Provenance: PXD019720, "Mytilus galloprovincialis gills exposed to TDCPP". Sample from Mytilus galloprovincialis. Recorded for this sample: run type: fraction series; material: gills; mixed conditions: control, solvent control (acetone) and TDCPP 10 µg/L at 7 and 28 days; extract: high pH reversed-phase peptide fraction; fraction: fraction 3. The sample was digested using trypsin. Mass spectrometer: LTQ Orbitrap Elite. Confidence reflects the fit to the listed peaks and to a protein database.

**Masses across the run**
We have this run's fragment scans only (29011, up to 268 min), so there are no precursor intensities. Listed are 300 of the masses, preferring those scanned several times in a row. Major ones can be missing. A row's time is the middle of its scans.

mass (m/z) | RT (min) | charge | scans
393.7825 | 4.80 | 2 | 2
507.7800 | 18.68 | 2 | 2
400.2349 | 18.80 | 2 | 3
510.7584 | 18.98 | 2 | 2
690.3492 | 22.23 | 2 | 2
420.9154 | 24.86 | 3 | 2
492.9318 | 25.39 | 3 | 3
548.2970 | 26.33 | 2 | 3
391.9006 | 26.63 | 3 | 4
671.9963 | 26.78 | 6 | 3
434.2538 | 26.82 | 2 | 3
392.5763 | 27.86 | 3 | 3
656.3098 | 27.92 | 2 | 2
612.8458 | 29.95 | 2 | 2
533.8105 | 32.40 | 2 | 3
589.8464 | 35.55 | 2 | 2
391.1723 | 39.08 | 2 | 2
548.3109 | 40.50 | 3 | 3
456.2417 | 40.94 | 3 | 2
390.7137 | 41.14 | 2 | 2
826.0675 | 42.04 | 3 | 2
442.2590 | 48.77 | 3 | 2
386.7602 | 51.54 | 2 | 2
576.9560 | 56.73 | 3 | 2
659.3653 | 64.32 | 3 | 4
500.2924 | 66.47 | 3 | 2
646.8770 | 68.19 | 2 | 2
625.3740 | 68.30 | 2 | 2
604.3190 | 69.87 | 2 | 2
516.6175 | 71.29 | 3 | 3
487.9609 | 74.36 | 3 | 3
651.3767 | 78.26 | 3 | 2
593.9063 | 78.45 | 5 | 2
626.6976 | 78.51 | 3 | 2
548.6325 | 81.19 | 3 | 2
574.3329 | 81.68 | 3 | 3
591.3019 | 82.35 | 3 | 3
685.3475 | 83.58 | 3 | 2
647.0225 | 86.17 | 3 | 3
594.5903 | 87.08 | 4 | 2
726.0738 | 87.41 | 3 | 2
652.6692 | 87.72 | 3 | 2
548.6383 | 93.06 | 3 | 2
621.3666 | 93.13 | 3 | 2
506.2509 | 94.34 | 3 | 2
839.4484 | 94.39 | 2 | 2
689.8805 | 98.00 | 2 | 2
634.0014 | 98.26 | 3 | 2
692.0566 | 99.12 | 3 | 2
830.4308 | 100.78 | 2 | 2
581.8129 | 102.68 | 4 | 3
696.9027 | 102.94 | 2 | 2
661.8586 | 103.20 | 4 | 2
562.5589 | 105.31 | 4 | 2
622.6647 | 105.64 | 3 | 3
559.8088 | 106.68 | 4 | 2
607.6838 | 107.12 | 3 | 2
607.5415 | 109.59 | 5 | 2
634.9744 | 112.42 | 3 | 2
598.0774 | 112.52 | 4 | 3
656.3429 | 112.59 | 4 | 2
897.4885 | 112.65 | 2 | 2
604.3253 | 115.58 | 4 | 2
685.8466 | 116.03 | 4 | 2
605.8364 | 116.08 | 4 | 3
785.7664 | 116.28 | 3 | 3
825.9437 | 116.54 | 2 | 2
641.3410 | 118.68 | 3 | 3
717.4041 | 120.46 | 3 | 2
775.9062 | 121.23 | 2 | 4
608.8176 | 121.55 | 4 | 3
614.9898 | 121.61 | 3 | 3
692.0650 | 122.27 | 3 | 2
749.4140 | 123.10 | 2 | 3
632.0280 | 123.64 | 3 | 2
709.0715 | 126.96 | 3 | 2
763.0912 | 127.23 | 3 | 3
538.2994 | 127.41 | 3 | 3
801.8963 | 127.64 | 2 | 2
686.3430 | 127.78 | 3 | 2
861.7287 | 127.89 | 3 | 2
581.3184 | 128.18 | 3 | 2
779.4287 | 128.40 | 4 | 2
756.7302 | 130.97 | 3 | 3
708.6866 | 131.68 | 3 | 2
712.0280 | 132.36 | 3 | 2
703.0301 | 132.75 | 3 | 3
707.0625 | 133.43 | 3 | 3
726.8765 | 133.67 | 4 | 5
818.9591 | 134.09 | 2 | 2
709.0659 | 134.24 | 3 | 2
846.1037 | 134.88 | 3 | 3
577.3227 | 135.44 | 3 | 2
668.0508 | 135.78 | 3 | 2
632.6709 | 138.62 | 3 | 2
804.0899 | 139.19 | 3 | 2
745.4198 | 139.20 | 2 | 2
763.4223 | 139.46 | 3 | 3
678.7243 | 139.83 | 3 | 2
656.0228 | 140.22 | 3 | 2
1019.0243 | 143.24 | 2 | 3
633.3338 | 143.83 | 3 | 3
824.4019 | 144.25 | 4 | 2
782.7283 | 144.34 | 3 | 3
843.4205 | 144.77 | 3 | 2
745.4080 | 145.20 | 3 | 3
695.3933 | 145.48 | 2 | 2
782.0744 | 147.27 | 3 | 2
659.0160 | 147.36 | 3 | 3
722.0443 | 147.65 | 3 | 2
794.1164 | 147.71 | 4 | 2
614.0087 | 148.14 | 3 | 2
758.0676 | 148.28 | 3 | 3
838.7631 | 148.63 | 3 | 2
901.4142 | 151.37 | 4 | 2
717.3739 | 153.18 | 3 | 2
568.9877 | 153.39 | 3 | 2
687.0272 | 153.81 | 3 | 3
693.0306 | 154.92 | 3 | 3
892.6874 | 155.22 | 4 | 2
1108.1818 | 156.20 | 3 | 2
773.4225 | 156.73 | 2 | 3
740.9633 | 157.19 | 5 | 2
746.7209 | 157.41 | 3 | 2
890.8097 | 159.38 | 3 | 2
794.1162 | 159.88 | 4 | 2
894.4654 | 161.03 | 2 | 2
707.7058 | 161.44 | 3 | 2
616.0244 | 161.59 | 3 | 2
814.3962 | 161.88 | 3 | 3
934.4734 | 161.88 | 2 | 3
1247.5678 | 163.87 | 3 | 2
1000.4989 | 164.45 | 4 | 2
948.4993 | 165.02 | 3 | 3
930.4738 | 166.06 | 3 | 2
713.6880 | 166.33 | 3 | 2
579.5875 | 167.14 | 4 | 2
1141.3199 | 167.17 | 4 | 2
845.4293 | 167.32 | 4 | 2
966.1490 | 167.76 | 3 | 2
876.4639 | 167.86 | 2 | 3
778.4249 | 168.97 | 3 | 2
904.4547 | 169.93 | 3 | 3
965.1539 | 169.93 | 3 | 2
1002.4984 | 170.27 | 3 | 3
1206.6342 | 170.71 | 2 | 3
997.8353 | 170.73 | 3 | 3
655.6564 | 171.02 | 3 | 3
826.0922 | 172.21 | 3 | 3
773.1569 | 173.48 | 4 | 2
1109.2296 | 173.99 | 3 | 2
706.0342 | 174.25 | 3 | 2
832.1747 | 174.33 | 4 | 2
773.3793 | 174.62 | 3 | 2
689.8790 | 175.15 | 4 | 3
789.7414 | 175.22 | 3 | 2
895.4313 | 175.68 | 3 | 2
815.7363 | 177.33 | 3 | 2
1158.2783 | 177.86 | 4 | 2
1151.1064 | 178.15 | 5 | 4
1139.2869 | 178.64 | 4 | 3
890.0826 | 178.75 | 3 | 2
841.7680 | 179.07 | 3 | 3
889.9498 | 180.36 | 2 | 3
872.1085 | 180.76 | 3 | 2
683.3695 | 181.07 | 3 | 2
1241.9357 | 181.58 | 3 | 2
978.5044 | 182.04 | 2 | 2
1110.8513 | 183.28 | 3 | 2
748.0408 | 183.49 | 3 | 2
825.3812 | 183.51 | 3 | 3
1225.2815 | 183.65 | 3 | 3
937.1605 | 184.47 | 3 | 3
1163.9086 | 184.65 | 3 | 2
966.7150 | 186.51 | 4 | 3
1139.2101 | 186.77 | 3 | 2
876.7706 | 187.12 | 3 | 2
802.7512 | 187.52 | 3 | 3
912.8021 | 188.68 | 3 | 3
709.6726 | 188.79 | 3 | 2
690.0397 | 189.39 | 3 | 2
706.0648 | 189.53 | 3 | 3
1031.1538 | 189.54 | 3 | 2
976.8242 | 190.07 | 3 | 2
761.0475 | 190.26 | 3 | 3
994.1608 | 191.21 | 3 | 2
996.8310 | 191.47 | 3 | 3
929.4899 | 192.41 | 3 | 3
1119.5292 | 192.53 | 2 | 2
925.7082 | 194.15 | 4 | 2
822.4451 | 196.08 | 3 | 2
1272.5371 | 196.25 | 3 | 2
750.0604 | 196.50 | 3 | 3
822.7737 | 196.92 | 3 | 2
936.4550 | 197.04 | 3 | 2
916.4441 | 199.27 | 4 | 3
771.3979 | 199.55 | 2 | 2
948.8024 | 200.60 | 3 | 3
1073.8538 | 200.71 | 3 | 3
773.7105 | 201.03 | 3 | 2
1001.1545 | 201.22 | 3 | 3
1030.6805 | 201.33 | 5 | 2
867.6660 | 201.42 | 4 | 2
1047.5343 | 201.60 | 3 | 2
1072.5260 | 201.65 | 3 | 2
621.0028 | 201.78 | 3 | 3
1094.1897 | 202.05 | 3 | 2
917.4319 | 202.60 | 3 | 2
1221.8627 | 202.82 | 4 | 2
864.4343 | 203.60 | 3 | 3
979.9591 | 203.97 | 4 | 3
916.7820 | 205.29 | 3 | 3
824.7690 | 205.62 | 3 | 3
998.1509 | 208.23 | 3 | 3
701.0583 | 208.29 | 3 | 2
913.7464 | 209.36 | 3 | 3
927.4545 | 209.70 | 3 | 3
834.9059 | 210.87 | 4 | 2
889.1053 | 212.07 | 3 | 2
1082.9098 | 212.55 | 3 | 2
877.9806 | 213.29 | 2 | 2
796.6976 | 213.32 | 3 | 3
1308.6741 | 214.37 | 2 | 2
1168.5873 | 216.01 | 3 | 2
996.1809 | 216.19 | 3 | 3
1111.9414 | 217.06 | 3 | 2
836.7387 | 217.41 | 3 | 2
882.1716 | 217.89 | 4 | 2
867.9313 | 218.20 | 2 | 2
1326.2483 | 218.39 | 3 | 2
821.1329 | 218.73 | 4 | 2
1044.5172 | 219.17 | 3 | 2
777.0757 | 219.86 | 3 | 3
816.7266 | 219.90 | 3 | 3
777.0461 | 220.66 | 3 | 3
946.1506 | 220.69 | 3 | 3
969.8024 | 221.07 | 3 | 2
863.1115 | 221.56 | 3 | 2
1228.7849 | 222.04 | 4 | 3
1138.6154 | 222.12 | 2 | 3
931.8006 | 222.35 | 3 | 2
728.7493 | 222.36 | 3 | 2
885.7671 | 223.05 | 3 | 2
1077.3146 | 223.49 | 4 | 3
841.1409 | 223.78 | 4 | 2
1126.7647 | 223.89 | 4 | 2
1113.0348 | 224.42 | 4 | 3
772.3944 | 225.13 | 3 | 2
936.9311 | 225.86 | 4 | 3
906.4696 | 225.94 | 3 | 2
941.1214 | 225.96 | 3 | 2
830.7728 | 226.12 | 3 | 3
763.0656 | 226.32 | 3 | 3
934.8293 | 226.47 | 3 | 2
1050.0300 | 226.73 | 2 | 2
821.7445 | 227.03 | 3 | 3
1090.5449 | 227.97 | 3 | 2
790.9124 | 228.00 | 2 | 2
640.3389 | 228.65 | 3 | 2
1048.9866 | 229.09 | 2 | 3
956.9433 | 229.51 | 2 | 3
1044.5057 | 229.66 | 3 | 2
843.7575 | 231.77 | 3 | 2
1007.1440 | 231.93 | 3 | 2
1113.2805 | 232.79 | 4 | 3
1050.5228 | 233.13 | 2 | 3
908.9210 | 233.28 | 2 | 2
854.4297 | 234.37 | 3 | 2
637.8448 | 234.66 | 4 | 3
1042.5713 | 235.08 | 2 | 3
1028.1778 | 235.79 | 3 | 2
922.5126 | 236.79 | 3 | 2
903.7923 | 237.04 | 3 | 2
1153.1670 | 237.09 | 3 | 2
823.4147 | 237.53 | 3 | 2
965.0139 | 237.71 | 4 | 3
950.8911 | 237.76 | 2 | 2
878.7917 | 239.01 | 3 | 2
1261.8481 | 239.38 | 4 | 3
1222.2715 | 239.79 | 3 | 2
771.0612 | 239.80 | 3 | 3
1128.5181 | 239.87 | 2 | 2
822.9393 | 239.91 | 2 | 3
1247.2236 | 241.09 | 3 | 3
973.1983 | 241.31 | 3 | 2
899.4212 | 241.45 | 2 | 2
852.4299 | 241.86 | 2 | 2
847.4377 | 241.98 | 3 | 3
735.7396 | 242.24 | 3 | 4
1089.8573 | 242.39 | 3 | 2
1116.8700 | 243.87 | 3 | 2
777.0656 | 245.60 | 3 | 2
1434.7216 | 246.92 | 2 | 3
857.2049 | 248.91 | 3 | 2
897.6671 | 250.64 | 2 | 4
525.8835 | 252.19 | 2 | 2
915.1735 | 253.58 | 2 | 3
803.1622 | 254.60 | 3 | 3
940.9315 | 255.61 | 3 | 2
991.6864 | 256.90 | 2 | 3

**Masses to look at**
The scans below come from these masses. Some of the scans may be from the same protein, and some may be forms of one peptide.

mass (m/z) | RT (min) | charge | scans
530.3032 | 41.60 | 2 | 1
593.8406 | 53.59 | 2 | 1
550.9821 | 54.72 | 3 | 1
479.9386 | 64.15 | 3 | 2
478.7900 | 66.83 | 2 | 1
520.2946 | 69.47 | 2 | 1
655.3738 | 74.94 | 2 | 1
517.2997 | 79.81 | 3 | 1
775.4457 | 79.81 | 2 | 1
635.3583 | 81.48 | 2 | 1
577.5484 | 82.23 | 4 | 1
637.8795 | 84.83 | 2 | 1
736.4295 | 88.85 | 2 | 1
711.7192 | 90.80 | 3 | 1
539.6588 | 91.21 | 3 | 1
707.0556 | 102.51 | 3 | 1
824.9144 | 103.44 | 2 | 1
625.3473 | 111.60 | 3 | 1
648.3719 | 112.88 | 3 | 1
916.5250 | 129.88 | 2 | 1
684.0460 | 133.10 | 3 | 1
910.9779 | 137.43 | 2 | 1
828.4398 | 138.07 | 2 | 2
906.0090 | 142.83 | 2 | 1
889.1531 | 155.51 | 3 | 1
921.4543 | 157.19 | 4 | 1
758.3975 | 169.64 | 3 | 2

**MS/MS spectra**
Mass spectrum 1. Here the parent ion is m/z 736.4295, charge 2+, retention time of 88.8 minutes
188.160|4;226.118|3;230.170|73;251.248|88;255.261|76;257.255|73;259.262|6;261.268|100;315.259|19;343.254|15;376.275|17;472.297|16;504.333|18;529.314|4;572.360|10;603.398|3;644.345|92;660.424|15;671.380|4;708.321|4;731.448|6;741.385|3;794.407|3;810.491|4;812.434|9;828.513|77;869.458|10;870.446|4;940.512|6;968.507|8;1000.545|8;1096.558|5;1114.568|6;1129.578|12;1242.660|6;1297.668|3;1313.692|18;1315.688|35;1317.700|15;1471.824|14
Shortlist: {"[TMT6plex]-IEGDPAGVQK[TMT6plex]": "confident, 99%"}
What each peak is: int. PAG = 226.118; whole tag = 230.170; a1 = 315.259; b1 = 343.254; y1 = 376.275; b2 = 472.297; y2 = 504.333; b3 = 529.314; y3 = 603.398; b4 = 644.345; y4 = 660.424; b6 = 812.434; y6 = 828.513; b7 = 869.458

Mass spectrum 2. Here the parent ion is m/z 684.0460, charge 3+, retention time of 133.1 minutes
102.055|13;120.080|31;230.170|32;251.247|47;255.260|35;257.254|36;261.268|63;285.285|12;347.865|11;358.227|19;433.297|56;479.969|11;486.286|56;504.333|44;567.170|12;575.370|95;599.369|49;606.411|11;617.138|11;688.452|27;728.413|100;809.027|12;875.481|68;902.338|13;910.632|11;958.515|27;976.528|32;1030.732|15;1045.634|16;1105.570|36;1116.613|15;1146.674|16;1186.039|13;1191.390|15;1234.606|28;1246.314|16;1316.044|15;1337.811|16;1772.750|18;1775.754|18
Shortlist: {"[TMT6plex]-QQIEFTEEQIAAGK[TMT6plex]": "confident, 99%"}
What each peak is: Imm-E = 102.055; Imm-F = 120.080; whole tag = 230.170; b1 = 358.227; y2 = 433.297; b2 = 486.286; y3 = 504.333; y4 = 575.370; b3 = 599.369; y5 = 688.452; b4 = 728.413; b5 = 875.481; b6-H2O = 958.515; b6 = 976.528; b7 = 1105.570; b8 = 1234.606

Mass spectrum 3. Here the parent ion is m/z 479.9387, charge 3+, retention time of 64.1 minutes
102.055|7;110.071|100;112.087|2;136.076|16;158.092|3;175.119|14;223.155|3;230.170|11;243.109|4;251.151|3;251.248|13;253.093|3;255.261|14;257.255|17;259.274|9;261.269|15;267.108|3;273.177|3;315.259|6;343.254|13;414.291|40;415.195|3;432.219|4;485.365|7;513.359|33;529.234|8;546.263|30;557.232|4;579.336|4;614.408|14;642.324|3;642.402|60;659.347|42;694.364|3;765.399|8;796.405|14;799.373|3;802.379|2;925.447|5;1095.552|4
Shortlist: {"[TMT6plex]-IAVEHLNQER": "confident, 99%"}
What each peak is: Imm-E = 102.055; Imm-H = 110.071; Imm-R-NH3 = 112.087; y1-NH3 = 158.092; y1 = 175.119; int. HL-CO = 223.155; whole tag = 230.170; int. NQ = 243.109; int. HL = 251.151; int. EH = 267.108; a1 = 315.259; b1 = 343.254; b2 = 414.291; y3-NH3 = 415.195; y3 = 432.219; a3 = 485.365; b3 = 513.359; y4-NH3 = 529.234; y4 = 546.263; a4 = 614.408; y5-NH3 = 642.324; b4 = 642.402; y5 = 659.347; y6 = 796.405; y7 = 925.447; y9 = 1095.552

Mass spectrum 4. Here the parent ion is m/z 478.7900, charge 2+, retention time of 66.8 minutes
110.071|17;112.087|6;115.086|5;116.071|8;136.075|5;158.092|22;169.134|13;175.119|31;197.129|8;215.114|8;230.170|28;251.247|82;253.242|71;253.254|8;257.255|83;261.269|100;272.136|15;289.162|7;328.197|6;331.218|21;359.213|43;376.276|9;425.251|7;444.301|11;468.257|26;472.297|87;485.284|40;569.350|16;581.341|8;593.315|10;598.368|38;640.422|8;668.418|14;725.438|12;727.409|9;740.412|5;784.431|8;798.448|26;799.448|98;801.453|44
Shortlist: {"[TMT6plex]-ELPVGGR": "confident, 98%"}
What each peak is: Imm-R-NH3 = 112.087; y1-NH3 = 158.092; y1 = 175.119; y2-NH3 = 215.114; whole tag = 230.170; y3-NH3 = 272.136; y3 = 289.162; a1 = 331.218; b1 = 359.213; a2 = 444.301; y5-NH3 = 468.257; b2 = 472.297; y5 = 485.284; b3 = 569.350; y6-NH3 = 581.341; y6 = 598.368; a4 = 640.422; b4 = 668.418; b5 = 725.438

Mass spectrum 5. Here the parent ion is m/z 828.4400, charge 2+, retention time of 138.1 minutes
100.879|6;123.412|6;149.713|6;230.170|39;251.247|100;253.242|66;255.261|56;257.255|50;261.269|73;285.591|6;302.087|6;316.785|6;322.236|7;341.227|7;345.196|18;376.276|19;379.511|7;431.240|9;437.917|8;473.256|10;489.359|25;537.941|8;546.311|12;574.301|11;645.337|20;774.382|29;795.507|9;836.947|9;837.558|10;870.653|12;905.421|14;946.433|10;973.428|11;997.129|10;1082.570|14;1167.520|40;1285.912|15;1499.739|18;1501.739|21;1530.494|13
Shortlist: {"[TMT6plex]-DQTAEMFDIK[TMT6plex]": "confident, 99%"}
What each peak is: whole tag = 230.170; b1 = 345.196; y1 = 376.276; b2 = 473.256; y2 = 489.359; a3 = 546.311; b3 = 574.301; b4 = 645.337; b5 = 774.382; b6 = 905.421; y7 = 1082.570; b8 = 1167.520

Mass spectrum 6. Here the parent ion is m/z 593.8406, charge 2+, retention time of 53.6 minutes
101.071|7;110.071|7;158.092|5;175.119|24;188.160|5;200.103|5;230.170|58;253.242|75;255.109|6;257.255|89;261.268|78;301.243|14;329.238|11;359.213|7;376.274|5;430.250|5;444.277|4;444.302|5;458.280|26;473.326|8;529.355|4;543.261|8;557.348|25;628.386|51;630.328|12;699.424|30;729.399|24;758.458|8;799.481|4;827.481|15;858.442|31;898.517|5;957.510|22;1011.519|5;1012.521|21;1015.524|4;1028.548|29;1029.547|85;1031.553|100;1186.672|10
Shortlist: {"[TMT6plex]-VEVAAQANR": "confident, 99%"}
What each peak is: Imm-Q = 101.071; y1-NH3 = 158.092; y1 = 175.119; whole tag = 230.170; a1 = 301.243; b1 = 329.238; b2 = 458.280; a3 = 529.355; b3 = 557.348; b4 = 628.386; y6 = 630.328; b5 = 699.424; y7 = 729.399; a6 = 799.481; b6 = 827.481; y8 = 858.442; b7 = 898.517; prec = 1186.672

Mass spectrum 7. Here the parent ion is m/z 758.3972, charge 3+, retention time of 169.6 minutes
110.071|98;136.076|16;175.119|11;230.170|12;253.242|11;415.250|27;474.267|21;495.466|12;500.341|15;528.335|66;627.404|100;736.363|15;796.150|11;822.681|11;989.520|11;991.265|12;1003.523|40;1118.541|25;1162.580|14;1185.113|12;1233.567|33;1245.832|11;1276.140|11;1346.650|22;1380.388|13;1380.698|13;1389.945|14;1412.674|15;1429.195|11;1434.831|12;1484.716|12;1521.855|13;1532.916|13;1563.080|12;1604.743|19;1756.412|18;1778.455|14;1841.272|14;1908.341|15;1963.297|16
Shortlist: {"[TMT6plex]-GQLVHYIDDGPLFDGLER": "confident, 99%"}
What each peak is: Imm-H = 110.071; Imm-Y = 136.076; y1 = 175.119; whole tag = 230.170; b2 = 415.250; y4 = 474.267; a3 = 500.341; b3 = 528.335; b4 = 627.404; y6 = 736.363; y9 = 1003.523; y10 = 1118.541; y11 = 1233.567; y12 = 1346.650

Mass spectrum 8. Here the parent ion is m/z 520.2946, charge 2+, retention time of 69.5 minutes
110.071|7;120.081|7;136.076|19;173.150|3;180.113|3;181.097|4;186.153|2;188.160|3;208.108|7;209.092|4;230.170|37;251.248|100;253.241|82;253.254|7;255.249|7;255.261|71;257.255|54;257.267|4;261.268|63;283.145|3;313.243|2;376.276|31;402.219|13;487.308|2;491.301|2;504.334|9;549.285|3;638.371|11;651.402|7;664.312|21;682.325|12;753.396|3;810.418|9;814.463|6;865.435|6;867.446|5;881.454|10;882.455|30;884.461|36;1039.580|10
Shortlist: no confident match

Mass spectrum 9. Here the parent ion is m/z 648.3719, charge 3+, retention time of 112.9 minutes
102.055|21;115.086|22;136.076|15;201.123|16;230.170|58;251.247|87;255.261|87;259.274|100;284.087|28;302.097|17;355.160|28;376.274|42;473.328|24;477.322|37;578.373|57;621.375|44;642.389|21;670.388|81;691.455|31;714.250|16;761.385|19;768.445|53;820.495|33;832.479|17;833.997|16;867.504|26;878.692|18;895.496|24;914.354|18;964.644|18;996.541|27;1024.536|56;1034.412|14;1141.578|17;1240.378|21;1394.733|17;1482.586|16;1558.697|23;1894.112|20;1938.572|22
Shortlist: {"ALRDTLPQEVELTTK[TMT6plex]": "confident, 99%"}
What each peak is: Imm-E = 102.055; whole tag = 230.170; int. PQE = 355.160; y1 = 376.274; y2 = 477.322; y3 = 578.373; a6 = 642.389; b6 = 670.388; y4 = 691.455; y5 = 820.495; a8 = 867.504; b8 = 895.496; a9 = 996.541; b9 = 1024.536

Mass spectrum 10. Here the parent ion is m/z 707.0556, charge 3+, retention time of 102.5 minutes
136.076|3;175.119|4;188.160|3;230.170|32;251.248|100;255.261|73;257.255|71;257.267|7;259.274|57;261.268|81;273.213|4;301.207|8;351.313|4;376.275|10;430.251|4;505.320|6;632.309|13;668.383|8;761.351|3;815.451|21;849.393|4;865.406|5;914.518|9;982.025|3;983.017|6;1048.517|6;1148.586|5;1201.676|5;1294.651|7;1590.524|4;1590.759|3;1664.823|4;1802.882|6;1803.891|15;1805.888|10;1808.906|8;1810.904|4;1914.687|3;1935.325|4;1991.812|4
Shortlist: {"[TMT6plex]-AESDESK[TMT6plex]VFYEK[TMT6plex]": "probable, 90%"}
What each peak is: Imm-Y = 136.076; whole tag = 230.170; a1 = 273.213; b1 = 301.207; y1 = 376.275; b2 = 430.251; y2 = 505.320; b4 = 632.309; y3 = 668.383; b5 = 761.351; y4 = 815.451; y5 = 914.518

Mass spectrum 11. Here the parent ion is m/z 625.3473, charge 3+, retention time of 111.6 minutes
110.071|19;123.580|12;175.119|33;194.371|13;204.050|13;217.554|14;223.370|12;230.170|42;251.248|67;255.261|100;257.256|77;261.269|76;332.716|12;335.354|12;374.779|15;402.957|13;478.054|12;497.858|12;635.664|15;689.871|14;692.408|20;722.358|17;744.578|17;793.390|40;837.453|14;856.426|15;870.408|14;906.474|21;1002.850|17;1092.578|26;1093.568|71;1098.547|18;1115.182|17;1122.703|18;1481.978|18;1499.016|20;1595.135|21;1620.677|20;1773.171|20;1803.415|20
Shortlist: none found

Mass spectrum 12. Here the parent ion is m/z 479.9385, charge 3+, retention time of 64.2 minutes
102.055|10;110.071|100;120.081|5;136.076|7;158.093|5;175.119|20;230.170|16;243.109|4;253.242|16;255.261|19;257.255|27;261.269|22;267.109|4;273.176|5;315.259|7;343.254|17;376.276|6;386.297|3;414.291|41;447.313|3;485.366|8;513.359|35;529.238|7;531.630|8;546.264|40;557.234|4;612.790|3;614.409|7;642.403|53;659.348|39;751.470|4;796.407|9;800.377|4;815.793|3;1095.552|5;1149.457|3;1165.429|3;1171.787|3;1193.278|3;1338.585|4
Same precursor as scan 3 and at about the same time. Recurring here: scan 3's b2, b3, b4, y1, y4, y5, y6 and y9.
Shortlist: {"[TMT6plex]-IAVEHLNQER": "confident, 99%"}
What each peak is: Imm-E = 102.055; Imm-H = 110.071; y1-NH3 = 158.093; y1 = 175.119; whole tag = 230.170; int. NQ = 243.109; int. EH = 267.109; a1 = 315.259; b1 = 343.254; a2 = 386.297; b2 = 414.291; a3 = 485.366; b3 = 513.359; y4-NH3 = 529.238; y4 = 546.264; a4 = 614.409; b4 = 642.403; y5 = 659.348; y6 = 796.407; y9 = 1095.552

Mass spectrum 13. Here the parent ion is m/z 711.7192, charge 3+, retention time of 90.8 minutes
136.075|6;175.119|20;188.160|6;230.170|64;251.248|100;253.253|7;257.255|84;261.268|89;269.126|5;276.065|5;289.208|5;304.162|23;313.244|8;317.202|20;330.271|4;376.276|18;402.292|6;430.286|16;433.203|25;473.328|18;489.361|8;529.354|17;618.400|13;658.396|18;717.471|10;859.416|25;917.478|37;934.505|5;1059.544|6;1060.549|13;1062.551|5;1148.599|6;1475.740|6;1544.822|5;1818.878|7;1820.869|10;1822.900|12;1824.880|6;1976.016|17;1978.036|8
Shortlist: {"[TMT6plex]-SIVESGDK[TMT6plex]PLTDEER": "confident, 99%"}
What each peak is: y1 = 175.119; whole tag = 230.170; a1 = 289.208; y2 = 304.162; b1 = 317.202; a2 = 402.292; b2 = 430.286; y3 = 433.203; b3 = 529.354; b4 = 658.396; y7 = 859.416; b7 = 917.478; y11 = 1475.740

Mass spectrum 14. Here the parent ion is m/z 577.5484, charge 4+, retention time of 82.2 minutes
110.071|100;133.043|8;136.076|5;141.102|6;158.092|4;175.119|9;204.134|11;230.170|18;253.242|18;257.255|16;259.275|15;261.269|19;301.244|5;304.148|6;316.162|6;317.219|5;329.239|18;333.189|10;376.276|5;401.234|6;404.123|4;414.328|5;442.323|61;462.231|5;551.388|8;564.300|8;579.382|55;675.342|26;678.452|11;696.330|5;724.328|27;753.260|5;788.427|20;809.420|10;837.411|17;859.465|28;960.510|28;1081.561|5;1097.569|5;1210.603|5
Shortlist: {"[TMT6plex]-VLHVAC[Carbamidomethyl]GDEHTAIVNETGR": "confident, 99%"}
What each peak is: Imm-H = 110.071; Imm-C(cam) = 133.043; y1-NH3 = 158.092; y1 = 175.119; whole tag = 230.170; a1 = 301.244; y3-NH3 = 316.162; b1 = 329.239; y3 = 333.189; int. AC[Carbamidomethyl]GD = 404.123; a2 = 414.328; b2 = 442.323; y4 = 462.231; a3 = 551.388; b3 = 579.382; y6 = 675.342; b4 = 678.452; y7 = 788.427; y8 = 859.465; y9 = 960.510; b8 = 1081.561; y10 = 1097.569; b9 = 1210.603

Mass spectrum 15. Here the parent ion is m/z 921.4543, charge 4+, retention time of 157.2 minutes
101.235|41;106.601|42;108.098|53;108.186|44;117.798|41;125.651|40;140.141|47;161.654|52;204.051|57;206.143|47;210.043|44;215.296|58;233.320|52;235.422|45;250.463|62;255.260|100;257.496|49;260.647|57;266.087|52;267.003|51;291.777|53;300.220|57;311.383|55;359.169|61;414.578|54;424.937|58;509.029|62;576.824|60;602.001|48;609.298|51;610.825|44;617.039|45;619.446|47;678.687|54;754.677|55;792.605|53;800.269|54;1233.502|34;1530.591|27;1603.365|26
Shortlist: unassigned

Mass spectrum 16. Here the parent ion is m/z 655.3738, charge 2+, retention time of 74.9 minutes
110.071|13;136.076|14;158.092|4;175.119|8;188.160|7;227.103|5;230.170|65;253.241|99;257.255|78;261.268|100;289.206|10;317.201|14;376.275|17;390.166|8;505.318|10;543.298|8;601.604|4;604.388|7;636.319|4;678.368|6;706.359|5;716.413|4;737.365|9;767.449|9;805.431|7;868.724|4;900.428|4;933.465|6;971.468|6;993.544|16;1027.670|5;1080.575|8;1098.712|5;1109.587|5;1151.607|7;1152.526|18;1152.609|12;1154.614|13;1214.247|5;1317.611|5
Shortlist: {"[TMT6plex]-SPEYVEK[TMT6plex]": "confident, 98%"}
What each peak is: Imm-Y = 136.076; whole tag = 230.170; a1 = 289.206; b1 = 317.201; y1 = 376.275; y2 = 505.318; b3 = 543.298; y3 = 604.388; a4 = 678.368; b4 = 706.359; y4 = 767.449; b5 = 805.431; y6 = 993.544

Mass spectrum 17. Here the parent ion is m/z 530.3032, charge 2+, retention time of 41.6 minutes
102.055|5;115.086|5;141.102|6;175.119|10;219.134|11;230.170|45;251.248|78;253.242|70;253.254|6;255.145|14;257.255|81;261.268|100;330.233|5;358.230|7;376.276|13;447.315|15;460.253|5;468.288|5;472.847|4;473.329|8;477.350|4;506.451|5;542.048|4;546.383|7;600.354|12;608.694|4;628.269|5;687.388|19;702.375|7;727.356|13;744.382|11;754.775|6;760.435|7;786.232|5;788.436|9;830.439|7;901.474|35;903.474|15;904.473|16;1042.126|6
Shortlist: {"[TMT6plex]-QLESTPR": "probable, 90%"}
What each peak is: Imm-E = 102.055; y1 = 175.119; whole tag = 230.170; y2-NH3 = 255.145; a1 = 330.233; b1 = 358.230; y4 = 460.253; b3 = 600.354; b4 = 687.388; y6 = 702.375; b5 = 788.436

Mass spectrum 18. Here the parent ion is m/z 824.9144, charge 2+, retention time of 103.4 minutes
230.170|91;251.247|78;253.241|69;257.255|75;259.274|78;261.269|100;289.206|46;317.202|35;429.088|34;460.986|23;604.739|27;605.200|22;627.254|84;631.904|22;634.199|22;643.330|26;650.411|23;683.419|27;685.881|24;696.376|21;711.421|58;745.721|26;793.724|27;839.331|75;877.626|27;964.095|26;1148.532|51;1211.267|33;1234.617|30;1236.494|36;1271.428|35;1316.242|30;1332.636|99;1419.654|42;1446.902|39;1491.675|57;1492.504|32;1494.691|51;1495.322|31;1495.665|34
Shortlist: {"[TMT6plex]-SPSPLVPDC[Carbamidomethyl]EYR": "probable, 90%"}
What each peak is: whole tag = 230.170; a1 = 289.206; b1 = 317.202; y4 = 627.254; b5 = 711.421; y6 = 839.331; y9 = 1148.532

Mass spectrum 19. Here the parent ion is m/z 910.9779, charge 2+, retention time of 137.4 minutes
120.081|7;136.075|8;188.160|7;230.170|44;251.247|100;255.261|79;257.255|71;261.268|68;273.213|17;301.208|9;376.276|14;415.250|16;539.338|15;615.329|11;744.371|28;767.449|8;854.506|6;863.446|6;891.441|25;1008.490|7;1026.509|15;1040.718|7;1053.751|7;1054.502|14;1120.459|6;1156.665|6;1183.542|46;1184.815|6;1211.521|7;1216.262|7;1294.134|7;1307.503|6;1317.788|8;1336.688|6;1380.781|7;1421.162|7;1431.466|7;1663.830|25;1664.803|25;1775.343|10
Shortlist: {"[TMT6plex]-ANAEEFYEVYK[TMT6plex]": "confident, 99%"}
What each peak is: Imm-F = 120.081; Imm-Y = 136.075; whole tag = 230.170; a1 = 273.213; b1 = 301.208; y1 = 376.276; b2 = 415.250; y2 = 539.338; b4 = 615.329; b5 = 744.371; y4 = 767.449; a6 = 863.446; b6 = 891.441; a7 = 1026.509; b7 = 1054.502; b8 = 1183.542

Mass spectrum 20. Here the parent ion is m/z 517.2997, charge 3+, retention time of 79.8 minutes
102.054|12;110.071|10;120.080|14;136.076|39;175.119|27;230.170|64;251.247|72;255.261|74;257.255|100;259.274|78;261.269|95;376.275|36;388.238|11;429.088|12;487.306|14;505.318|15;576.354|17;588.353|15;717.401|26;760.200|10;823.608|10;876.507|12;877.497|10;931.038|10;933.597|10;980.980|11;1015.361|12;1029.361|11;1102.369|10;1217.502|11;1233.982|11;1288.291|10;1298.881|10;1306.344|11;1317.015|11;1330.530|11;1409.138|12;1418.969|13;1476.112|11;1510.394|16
Shortlist: {"[TMT6plex]-GTVTEVSAAEK[TMT6plex]": "probable, 90%"}
What each peak is: Imm-E = 102.054; whole tag = 230.170; y1 = 376.275; b2 = 388.238; b3 = 487.306; y2 = 505.318; y3 = 576.354; b4 = 588.353; b5 = 717.401

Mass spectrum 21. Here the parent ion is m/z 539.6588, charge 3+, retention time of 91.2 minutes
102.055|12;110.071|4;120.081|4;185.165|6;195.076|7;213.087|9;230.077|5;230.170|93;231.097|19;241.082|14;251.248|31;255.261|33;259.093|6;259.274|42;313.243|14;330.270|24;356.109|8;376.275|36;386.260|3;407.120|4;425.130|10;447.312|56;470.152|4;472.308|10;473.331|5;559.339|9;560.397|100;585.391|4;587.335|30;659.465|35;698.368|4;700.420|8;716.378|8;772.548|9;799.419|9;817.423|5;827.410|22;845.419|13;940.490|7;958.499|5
Shortlist: {"EEDNK[TMT6plex]LVLAK[TMT6plex]": "confident, 99%"}
What each peak is: a1 = 102.055; int. DN = 230.077; whole tag = 230.170; a2 = 231.097; b2-H2O = 241.082; b2 = 259.093; b3-H2O = 356.109; y1 = 376.275; y2 = 447.312; b4-H2O = 470.152; int. NK[TMT6plex] = 472.308; y3 = 560.397; int. NK[TMT6plex]L = 585.391; int. DNK[TMT6plex] = 587.335; y4 = 659.465; int. DNK[TMT6plex]L = 700.420; int. EDNK[TMT6plex] = 716.378; y5 = 772.548; a5 = 817.423; b5-H2O = 827.410; b5 = 845.419; b6-H2O = 940.490; b6 = 958.499

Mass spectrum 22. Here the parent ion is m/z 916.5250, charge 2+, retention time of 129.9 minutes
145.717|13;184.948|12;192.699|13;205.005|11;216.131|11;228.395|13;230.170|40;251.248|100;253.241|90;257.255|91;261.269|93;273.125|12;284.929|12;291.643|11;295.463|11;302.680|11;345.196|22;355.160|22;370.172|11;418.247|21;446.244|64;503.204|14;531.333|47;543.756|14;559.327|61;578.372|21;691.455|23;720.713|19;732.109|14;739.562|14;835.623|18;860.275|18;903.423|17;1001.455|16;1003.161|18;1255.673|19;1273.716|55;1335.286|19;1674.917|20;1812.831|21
Against scan 9, the neutral mass is about 111.06 Da lighter. Recurring here: scan 9's y3 and y4. Moved by the same mass: that scan's b6 to 559.327 (b3 here).
Shortlist: {"[TMT6plex]-DTLPQEVELTTK[TMT6plex]": "probable, 90%"}
What each peak is: whole tag = 230.170; b1 = 345.196; int. PQE = 355.160; a2 = 418.247; b2 = 446.244; a3 = 531.333; b3 = 559.327; y3 = 578.372; y4 = 691.455; y9 = 1273.716

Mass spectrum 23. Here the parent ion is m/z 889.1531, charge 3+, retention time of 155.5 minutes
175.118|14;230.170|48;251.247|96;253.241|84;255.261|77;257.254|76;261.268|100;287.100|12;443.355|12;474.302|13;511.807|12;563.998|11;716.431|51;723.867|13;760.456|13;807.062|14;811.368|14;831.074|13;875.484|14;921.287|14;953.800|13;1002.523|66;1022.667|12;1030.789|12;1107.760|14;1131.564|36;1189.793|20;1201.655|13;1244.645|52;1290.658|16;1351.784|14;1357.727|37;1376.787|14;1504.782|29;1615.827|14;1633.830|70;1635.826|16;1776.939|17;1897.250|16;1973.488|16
Shortlist: {"[TMT6plex]-ASTAK[TMT6plex]DEFLLEGNDIELVSR": "probable, 90%"}
What each peak is: y1 = 175.118; whole tag = 230.170; int. GND = 287.100; y4 = 474.302; y6 = 716.431; y9 = 1002.523; y10 = 1131.564; y11 = 1244.645; y12 = 1357.727; y13 = 1504.782; y14-H2O = 1615.827; y14 = 1633.830

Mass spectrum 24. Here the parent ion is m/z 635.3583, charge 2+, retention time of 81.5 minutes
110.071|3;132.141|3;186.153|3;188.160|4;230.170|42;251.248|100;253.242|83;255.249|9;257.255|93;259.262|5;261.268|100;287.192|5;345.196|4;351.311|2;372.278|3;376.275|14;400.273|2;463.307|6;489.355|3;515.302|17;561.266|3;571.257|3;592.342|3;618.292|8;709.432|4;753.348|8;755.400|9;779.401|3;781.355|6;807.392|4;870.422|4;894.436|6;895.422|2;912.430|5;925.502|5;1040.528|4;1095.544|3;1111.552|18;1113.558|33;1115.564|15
Shortlist: {"[TMT6plex]-GIDYESK[TMT6plex]": "probable, 90%"}
What each peak is: whole tag = 230.170; b1 = 287.192; a2 = 372.278; y1 = 376.275; b2 = 400.273; y2 = 463.307; b3 = 515.302; y3 = 592.342; y4 = 755.400; b6 = 894.436

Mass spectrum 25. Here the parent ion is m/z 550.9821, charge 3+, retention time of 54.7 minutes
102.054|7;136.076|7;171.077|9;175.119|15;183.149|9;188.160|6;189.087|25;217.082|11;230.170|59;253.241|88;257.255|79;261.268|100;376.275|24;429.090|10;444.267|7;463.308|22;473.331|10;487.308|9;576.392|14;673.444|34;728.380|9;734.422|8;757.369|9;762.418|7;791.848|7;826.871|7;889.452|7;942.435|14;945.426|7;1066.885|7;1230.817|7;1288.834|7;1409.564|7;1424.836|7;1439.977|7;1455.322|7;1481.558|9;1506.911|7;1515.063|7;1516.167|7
Shortlist: {"SETSSK[TMT6plex]EPLSK[TMT6plex]": "confident, 99%"}
What each peak is: Imm-E = 102.054; a2 = 189.087; b2 = 217.082; whole tag = 230.170; y1 = 376.275; y2 = 463.308; y3 = 576.392; y4 = 673.444

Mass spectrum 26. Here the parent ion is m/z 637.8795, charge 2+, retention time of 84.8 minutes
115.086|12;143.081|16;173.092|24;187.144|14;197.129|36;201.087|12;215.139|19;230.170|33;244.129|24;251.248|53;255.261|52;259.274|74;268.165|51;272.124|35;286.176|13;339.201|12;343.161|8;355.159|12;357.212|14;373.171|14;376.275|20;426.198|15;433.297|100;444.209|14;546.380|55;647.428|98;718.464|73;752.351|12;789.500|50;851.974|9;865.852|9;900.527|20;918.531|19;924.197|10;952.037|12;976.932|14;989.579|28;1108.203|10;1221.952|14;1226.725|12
Shortlist: {"ITAAEAATIGK[TMT6plex]": "confident, 99%"}
What each peak is: int. AA-CO = 115.086; int. AA = 143.081; int. TA = 173.092; a2 = 187.144; b2-H2O = 197.129; int. AE = 201.087; b2 = 215.139; whole tag = 230.170; int. TAA = 244.129; b3-H2O = 268.165; int. AAE = 272.124; b3 = 286.176; b4-H2O = 339.201; int. AAEA = 343.161; b4 = 357.212; int. TAAE = 373.171; y1 = 376.275; y2 = 433.297; y3 = 546.380; y4 = 647.428; y5 = 718.464; y6 = 789.500; y7-H2O = 900.527; y8 = 989.579

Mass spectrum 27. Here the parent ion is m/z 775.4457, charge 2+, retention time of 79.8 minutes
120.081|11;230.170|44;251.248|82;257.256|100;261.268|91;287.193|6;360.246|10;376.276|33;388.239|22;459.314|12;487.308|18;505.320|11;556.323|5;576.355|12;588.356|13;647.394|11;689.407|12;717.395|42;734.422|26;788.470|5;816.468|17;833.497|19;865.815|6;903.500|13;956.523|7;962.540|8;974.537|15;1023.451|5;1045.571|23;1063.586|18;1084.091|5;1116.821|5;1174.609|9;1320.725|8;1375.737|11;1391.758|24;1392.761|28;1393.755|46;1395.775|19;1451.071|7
Same neutral mass as scan 20, at another charge and at about the same time. Shared peaks include that scan's b2, b3, b4, b5, y1, y2 and y3.
Shortlist: {"[TMT6plex]-GTVTEVSAAEK[TMT6plex]": "confident, 99%"}
What each peak is: whole tag = 230.170; b1 = 287.193; a2 = 360.246; y1 = 376.276; b2 = 388.239; a3 = 459.314; b3 = 487.308; y2 = 505.320; y3 = 576.355; b4 = 588.356; y4 = 647.394; a5 = 689.407; b5 = 717.395; y5 = 734.422; a6 = 788.470; b6 = 816.468; y6 = 833.497; b7 = 903.500; b8-H2O = 956.523; y7 = 962.540; b8 = 974.537; b9 = 1045.571; y8 = 1063.586; b10 = 1174.609

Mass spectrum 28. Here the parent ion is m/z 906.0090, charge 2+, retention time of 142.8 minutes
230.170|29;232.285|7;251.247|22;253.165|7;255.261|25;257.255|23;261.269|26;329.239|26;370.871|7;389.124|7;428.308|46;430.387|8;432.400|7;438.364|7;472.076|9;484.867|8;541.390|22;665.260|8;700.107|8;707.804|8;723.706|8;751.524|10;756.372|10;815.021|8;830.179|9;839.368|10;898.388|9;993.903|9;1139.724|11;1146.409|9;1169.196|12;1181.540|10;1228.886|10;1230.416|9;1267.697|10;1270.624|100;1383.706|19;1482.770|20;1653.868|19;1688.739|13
Shortlist: {"[TMT6plex]-VVIPLPEESENVTR": "likely, 75%"}
What each peak is: whole tag = 230.170; b1 = 329.239; b2 = 428.308; b3 = 541.390; b5 = 751.524; y11 = 1270.624; y12 = 1383.706; y13 = 1482.770

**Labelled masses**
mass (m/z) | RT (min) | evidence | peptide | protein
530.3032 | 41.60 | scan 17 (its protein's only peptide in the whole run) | [TMT6plex]-QLESTPR | protein-tyrosine-phosphatase (A0A8B6CWI5) (rests on one peptide)
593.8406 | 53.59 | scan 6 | [TMT6plex]-VEVAAQANR | 14-3-3 protein gamma/eta (A0A8B6CDR3)
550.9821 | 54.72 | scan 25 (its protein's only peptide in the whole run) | SETSSK[TMT6plex]EPLSK[TMT6plex] | Ubiquitin-like domain-containing protein (A0A8B6D7V7) (rests on one peptide)
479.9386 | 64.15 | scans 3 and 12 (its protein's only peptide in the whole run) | [TMT6plex]-IAVEHLNQER | Caspase family p20 domain-containing protein (A0A8B6H766) (rests on one peptide)
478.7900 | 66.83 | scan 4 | [TMT6plex]-ELPVGGR | Xaa-Pro aminopeptidase (A0A8B6FBV0)
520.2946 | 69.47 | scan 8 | unknown | -
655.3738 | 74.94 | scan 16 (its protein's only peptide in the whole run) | [TMT6plex]-SPEYVEK[TMT6plex] | Insulysin (A0A8B6FU65) (rests on one peptide)
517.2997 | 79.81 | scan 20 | [TMT6plex]-GTVTEVSAAEK[TMT6plex] | Xaa-Pro aminopeptidase (A0A8B6FBV0)
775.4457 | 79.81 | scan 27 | [TMT6plex]-GTVTEVSAAEK[TMT6plex] | Xaa-Pro aminopeptidase (A0A8B6FBV0)
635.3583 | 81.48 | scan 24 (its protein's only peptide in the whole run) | [TMT6plex]-GIDYESK[TMT6plex] | Glutathione S-transferase (A0A8B6BF20) (rests on one peptide)
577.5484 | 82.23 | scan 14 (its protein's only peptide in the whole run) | [TMT6plex]-VLHVAC[Carbamidomethyl]GDEHTAIVNETGR | X-linked retinitis pigmentosa GTPase regulator (A0A8B6GPM0) (rests on one peptide)
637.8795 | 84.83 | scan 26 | ITAAEAATIGK[TMT6plex] | Profilin (A0A8B6FT25)
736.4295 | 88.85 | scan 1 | [TMT6plex]-IEGDPAGVQK[TMT6plex] | K Homology domain-containing protein (A0A8B6CAW3)
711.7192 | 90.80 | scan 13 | [TMT6plex]-SIVESGDK[TMT6plex]PLTDEER | 14-3-3 protein gamma/eta (A0A8B6CDR3)
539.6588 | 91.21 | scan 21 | EEDNK[TMT6plex]LVLAK[TMT6plex] | Profilin (A0A8B6FT25)
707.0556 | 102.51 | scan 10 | [TMT6plex]-AESDESK[TMT6plex]VFYEK[TMT6plex] | 14-3-3 protein gamma/eta (A0A8B6CDR3)
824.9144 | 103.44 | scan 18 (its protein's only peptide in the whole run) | [TMT6plex]-SPSPLVPDC[Carbamidomethyl]EYR | tRNA (Cytosine34-C5)-methyltransferase (A0A8B6GT63) (rests on one peptide)
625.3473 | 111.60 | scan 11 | unknown | -
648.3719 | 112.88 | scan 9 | ALRDTLPQEVELTTK[TMT6plex] | Uncharacterized protein (A0A8B6FF49)
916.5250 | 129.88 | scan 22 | [TMT6plex]-DTLPQEVELTTK[TMT6plex] | Uncharacterized protein (A0A8B6FF49)
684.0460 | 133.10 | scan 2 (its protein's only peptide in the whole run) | [TMT6plex]-QQIEFTEEQIAAGK[TMT6plex] | Transgelin (A0A8B6CXE7) (rests on one peptide)
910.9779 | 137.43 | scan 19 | [TMT6plex]-ANAEEFYEVYK[TMT6plex] | Nucleoside-diphosphate kinase (A0A8B6C6M3)
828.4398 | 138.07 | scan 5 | [TMT6plex]-DQTAEMFDIK[TMT6plex] | Nucleoside-diphosphate kinase (A0A8B6C6M3)
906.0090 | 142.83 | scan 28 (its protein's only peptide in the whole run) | [TMT6plex]-VVIPLPEESENVTR (uncertain) | GA-binding protein transcription factor, alpha (A0A8B6BM16), if the peptide is right (rests on one peptide)
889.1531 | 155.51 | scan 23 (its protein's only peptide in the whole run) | [TMT6plex]-ASTAK[TMT6plex]DEFLLEGNDIELVSR | Large ribosomal subunit protein uL6 (A0A8B6D5A0) (rests on one peptide)
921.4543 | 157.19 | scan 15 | unknown | -
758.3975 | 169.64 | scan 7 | [TMT6plex]-GQLVHYIDDGPLFDGLER | Tyrosine-protein kinase (A0A8B6DJV8)

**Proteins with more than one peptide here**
- Scans 4, 20 and 27: 2 peptides of Xaa-Pro aminopeptidase (MGAL_10B073646, A0A8B6FBV0). These scans cover residues 71-77 and 312-322 of its 578 residues.
- Scans 5 and 19: 2 peptides of Nucleoside-diphosphate kinase (MGAL_10B068071, A0A8B6C6M3). These scans cover residues 32-41 and 279-289 of its 378 residues.
- Scans 6, 10 and 13: 3 peptides of 14-3-3 protein gamma/eta (MGAL_10B084759, A0A8B6CDR3). These scans cover residues 29-43, 114-125 and 135-143 of its 250 residues.
- Scans 9 and 22: 2 peptides of Uncharacterized protein (MGAL_10B032993, A0A8B6FF49). These scans cover residues 36-50 of its 128 residues.
- Scans 21 and 26: 2 peptides of Profilin (MGAL_10B041021, A0A8B6FT25). These scans cover residues 47-57 and 84-93 of its 139 residues.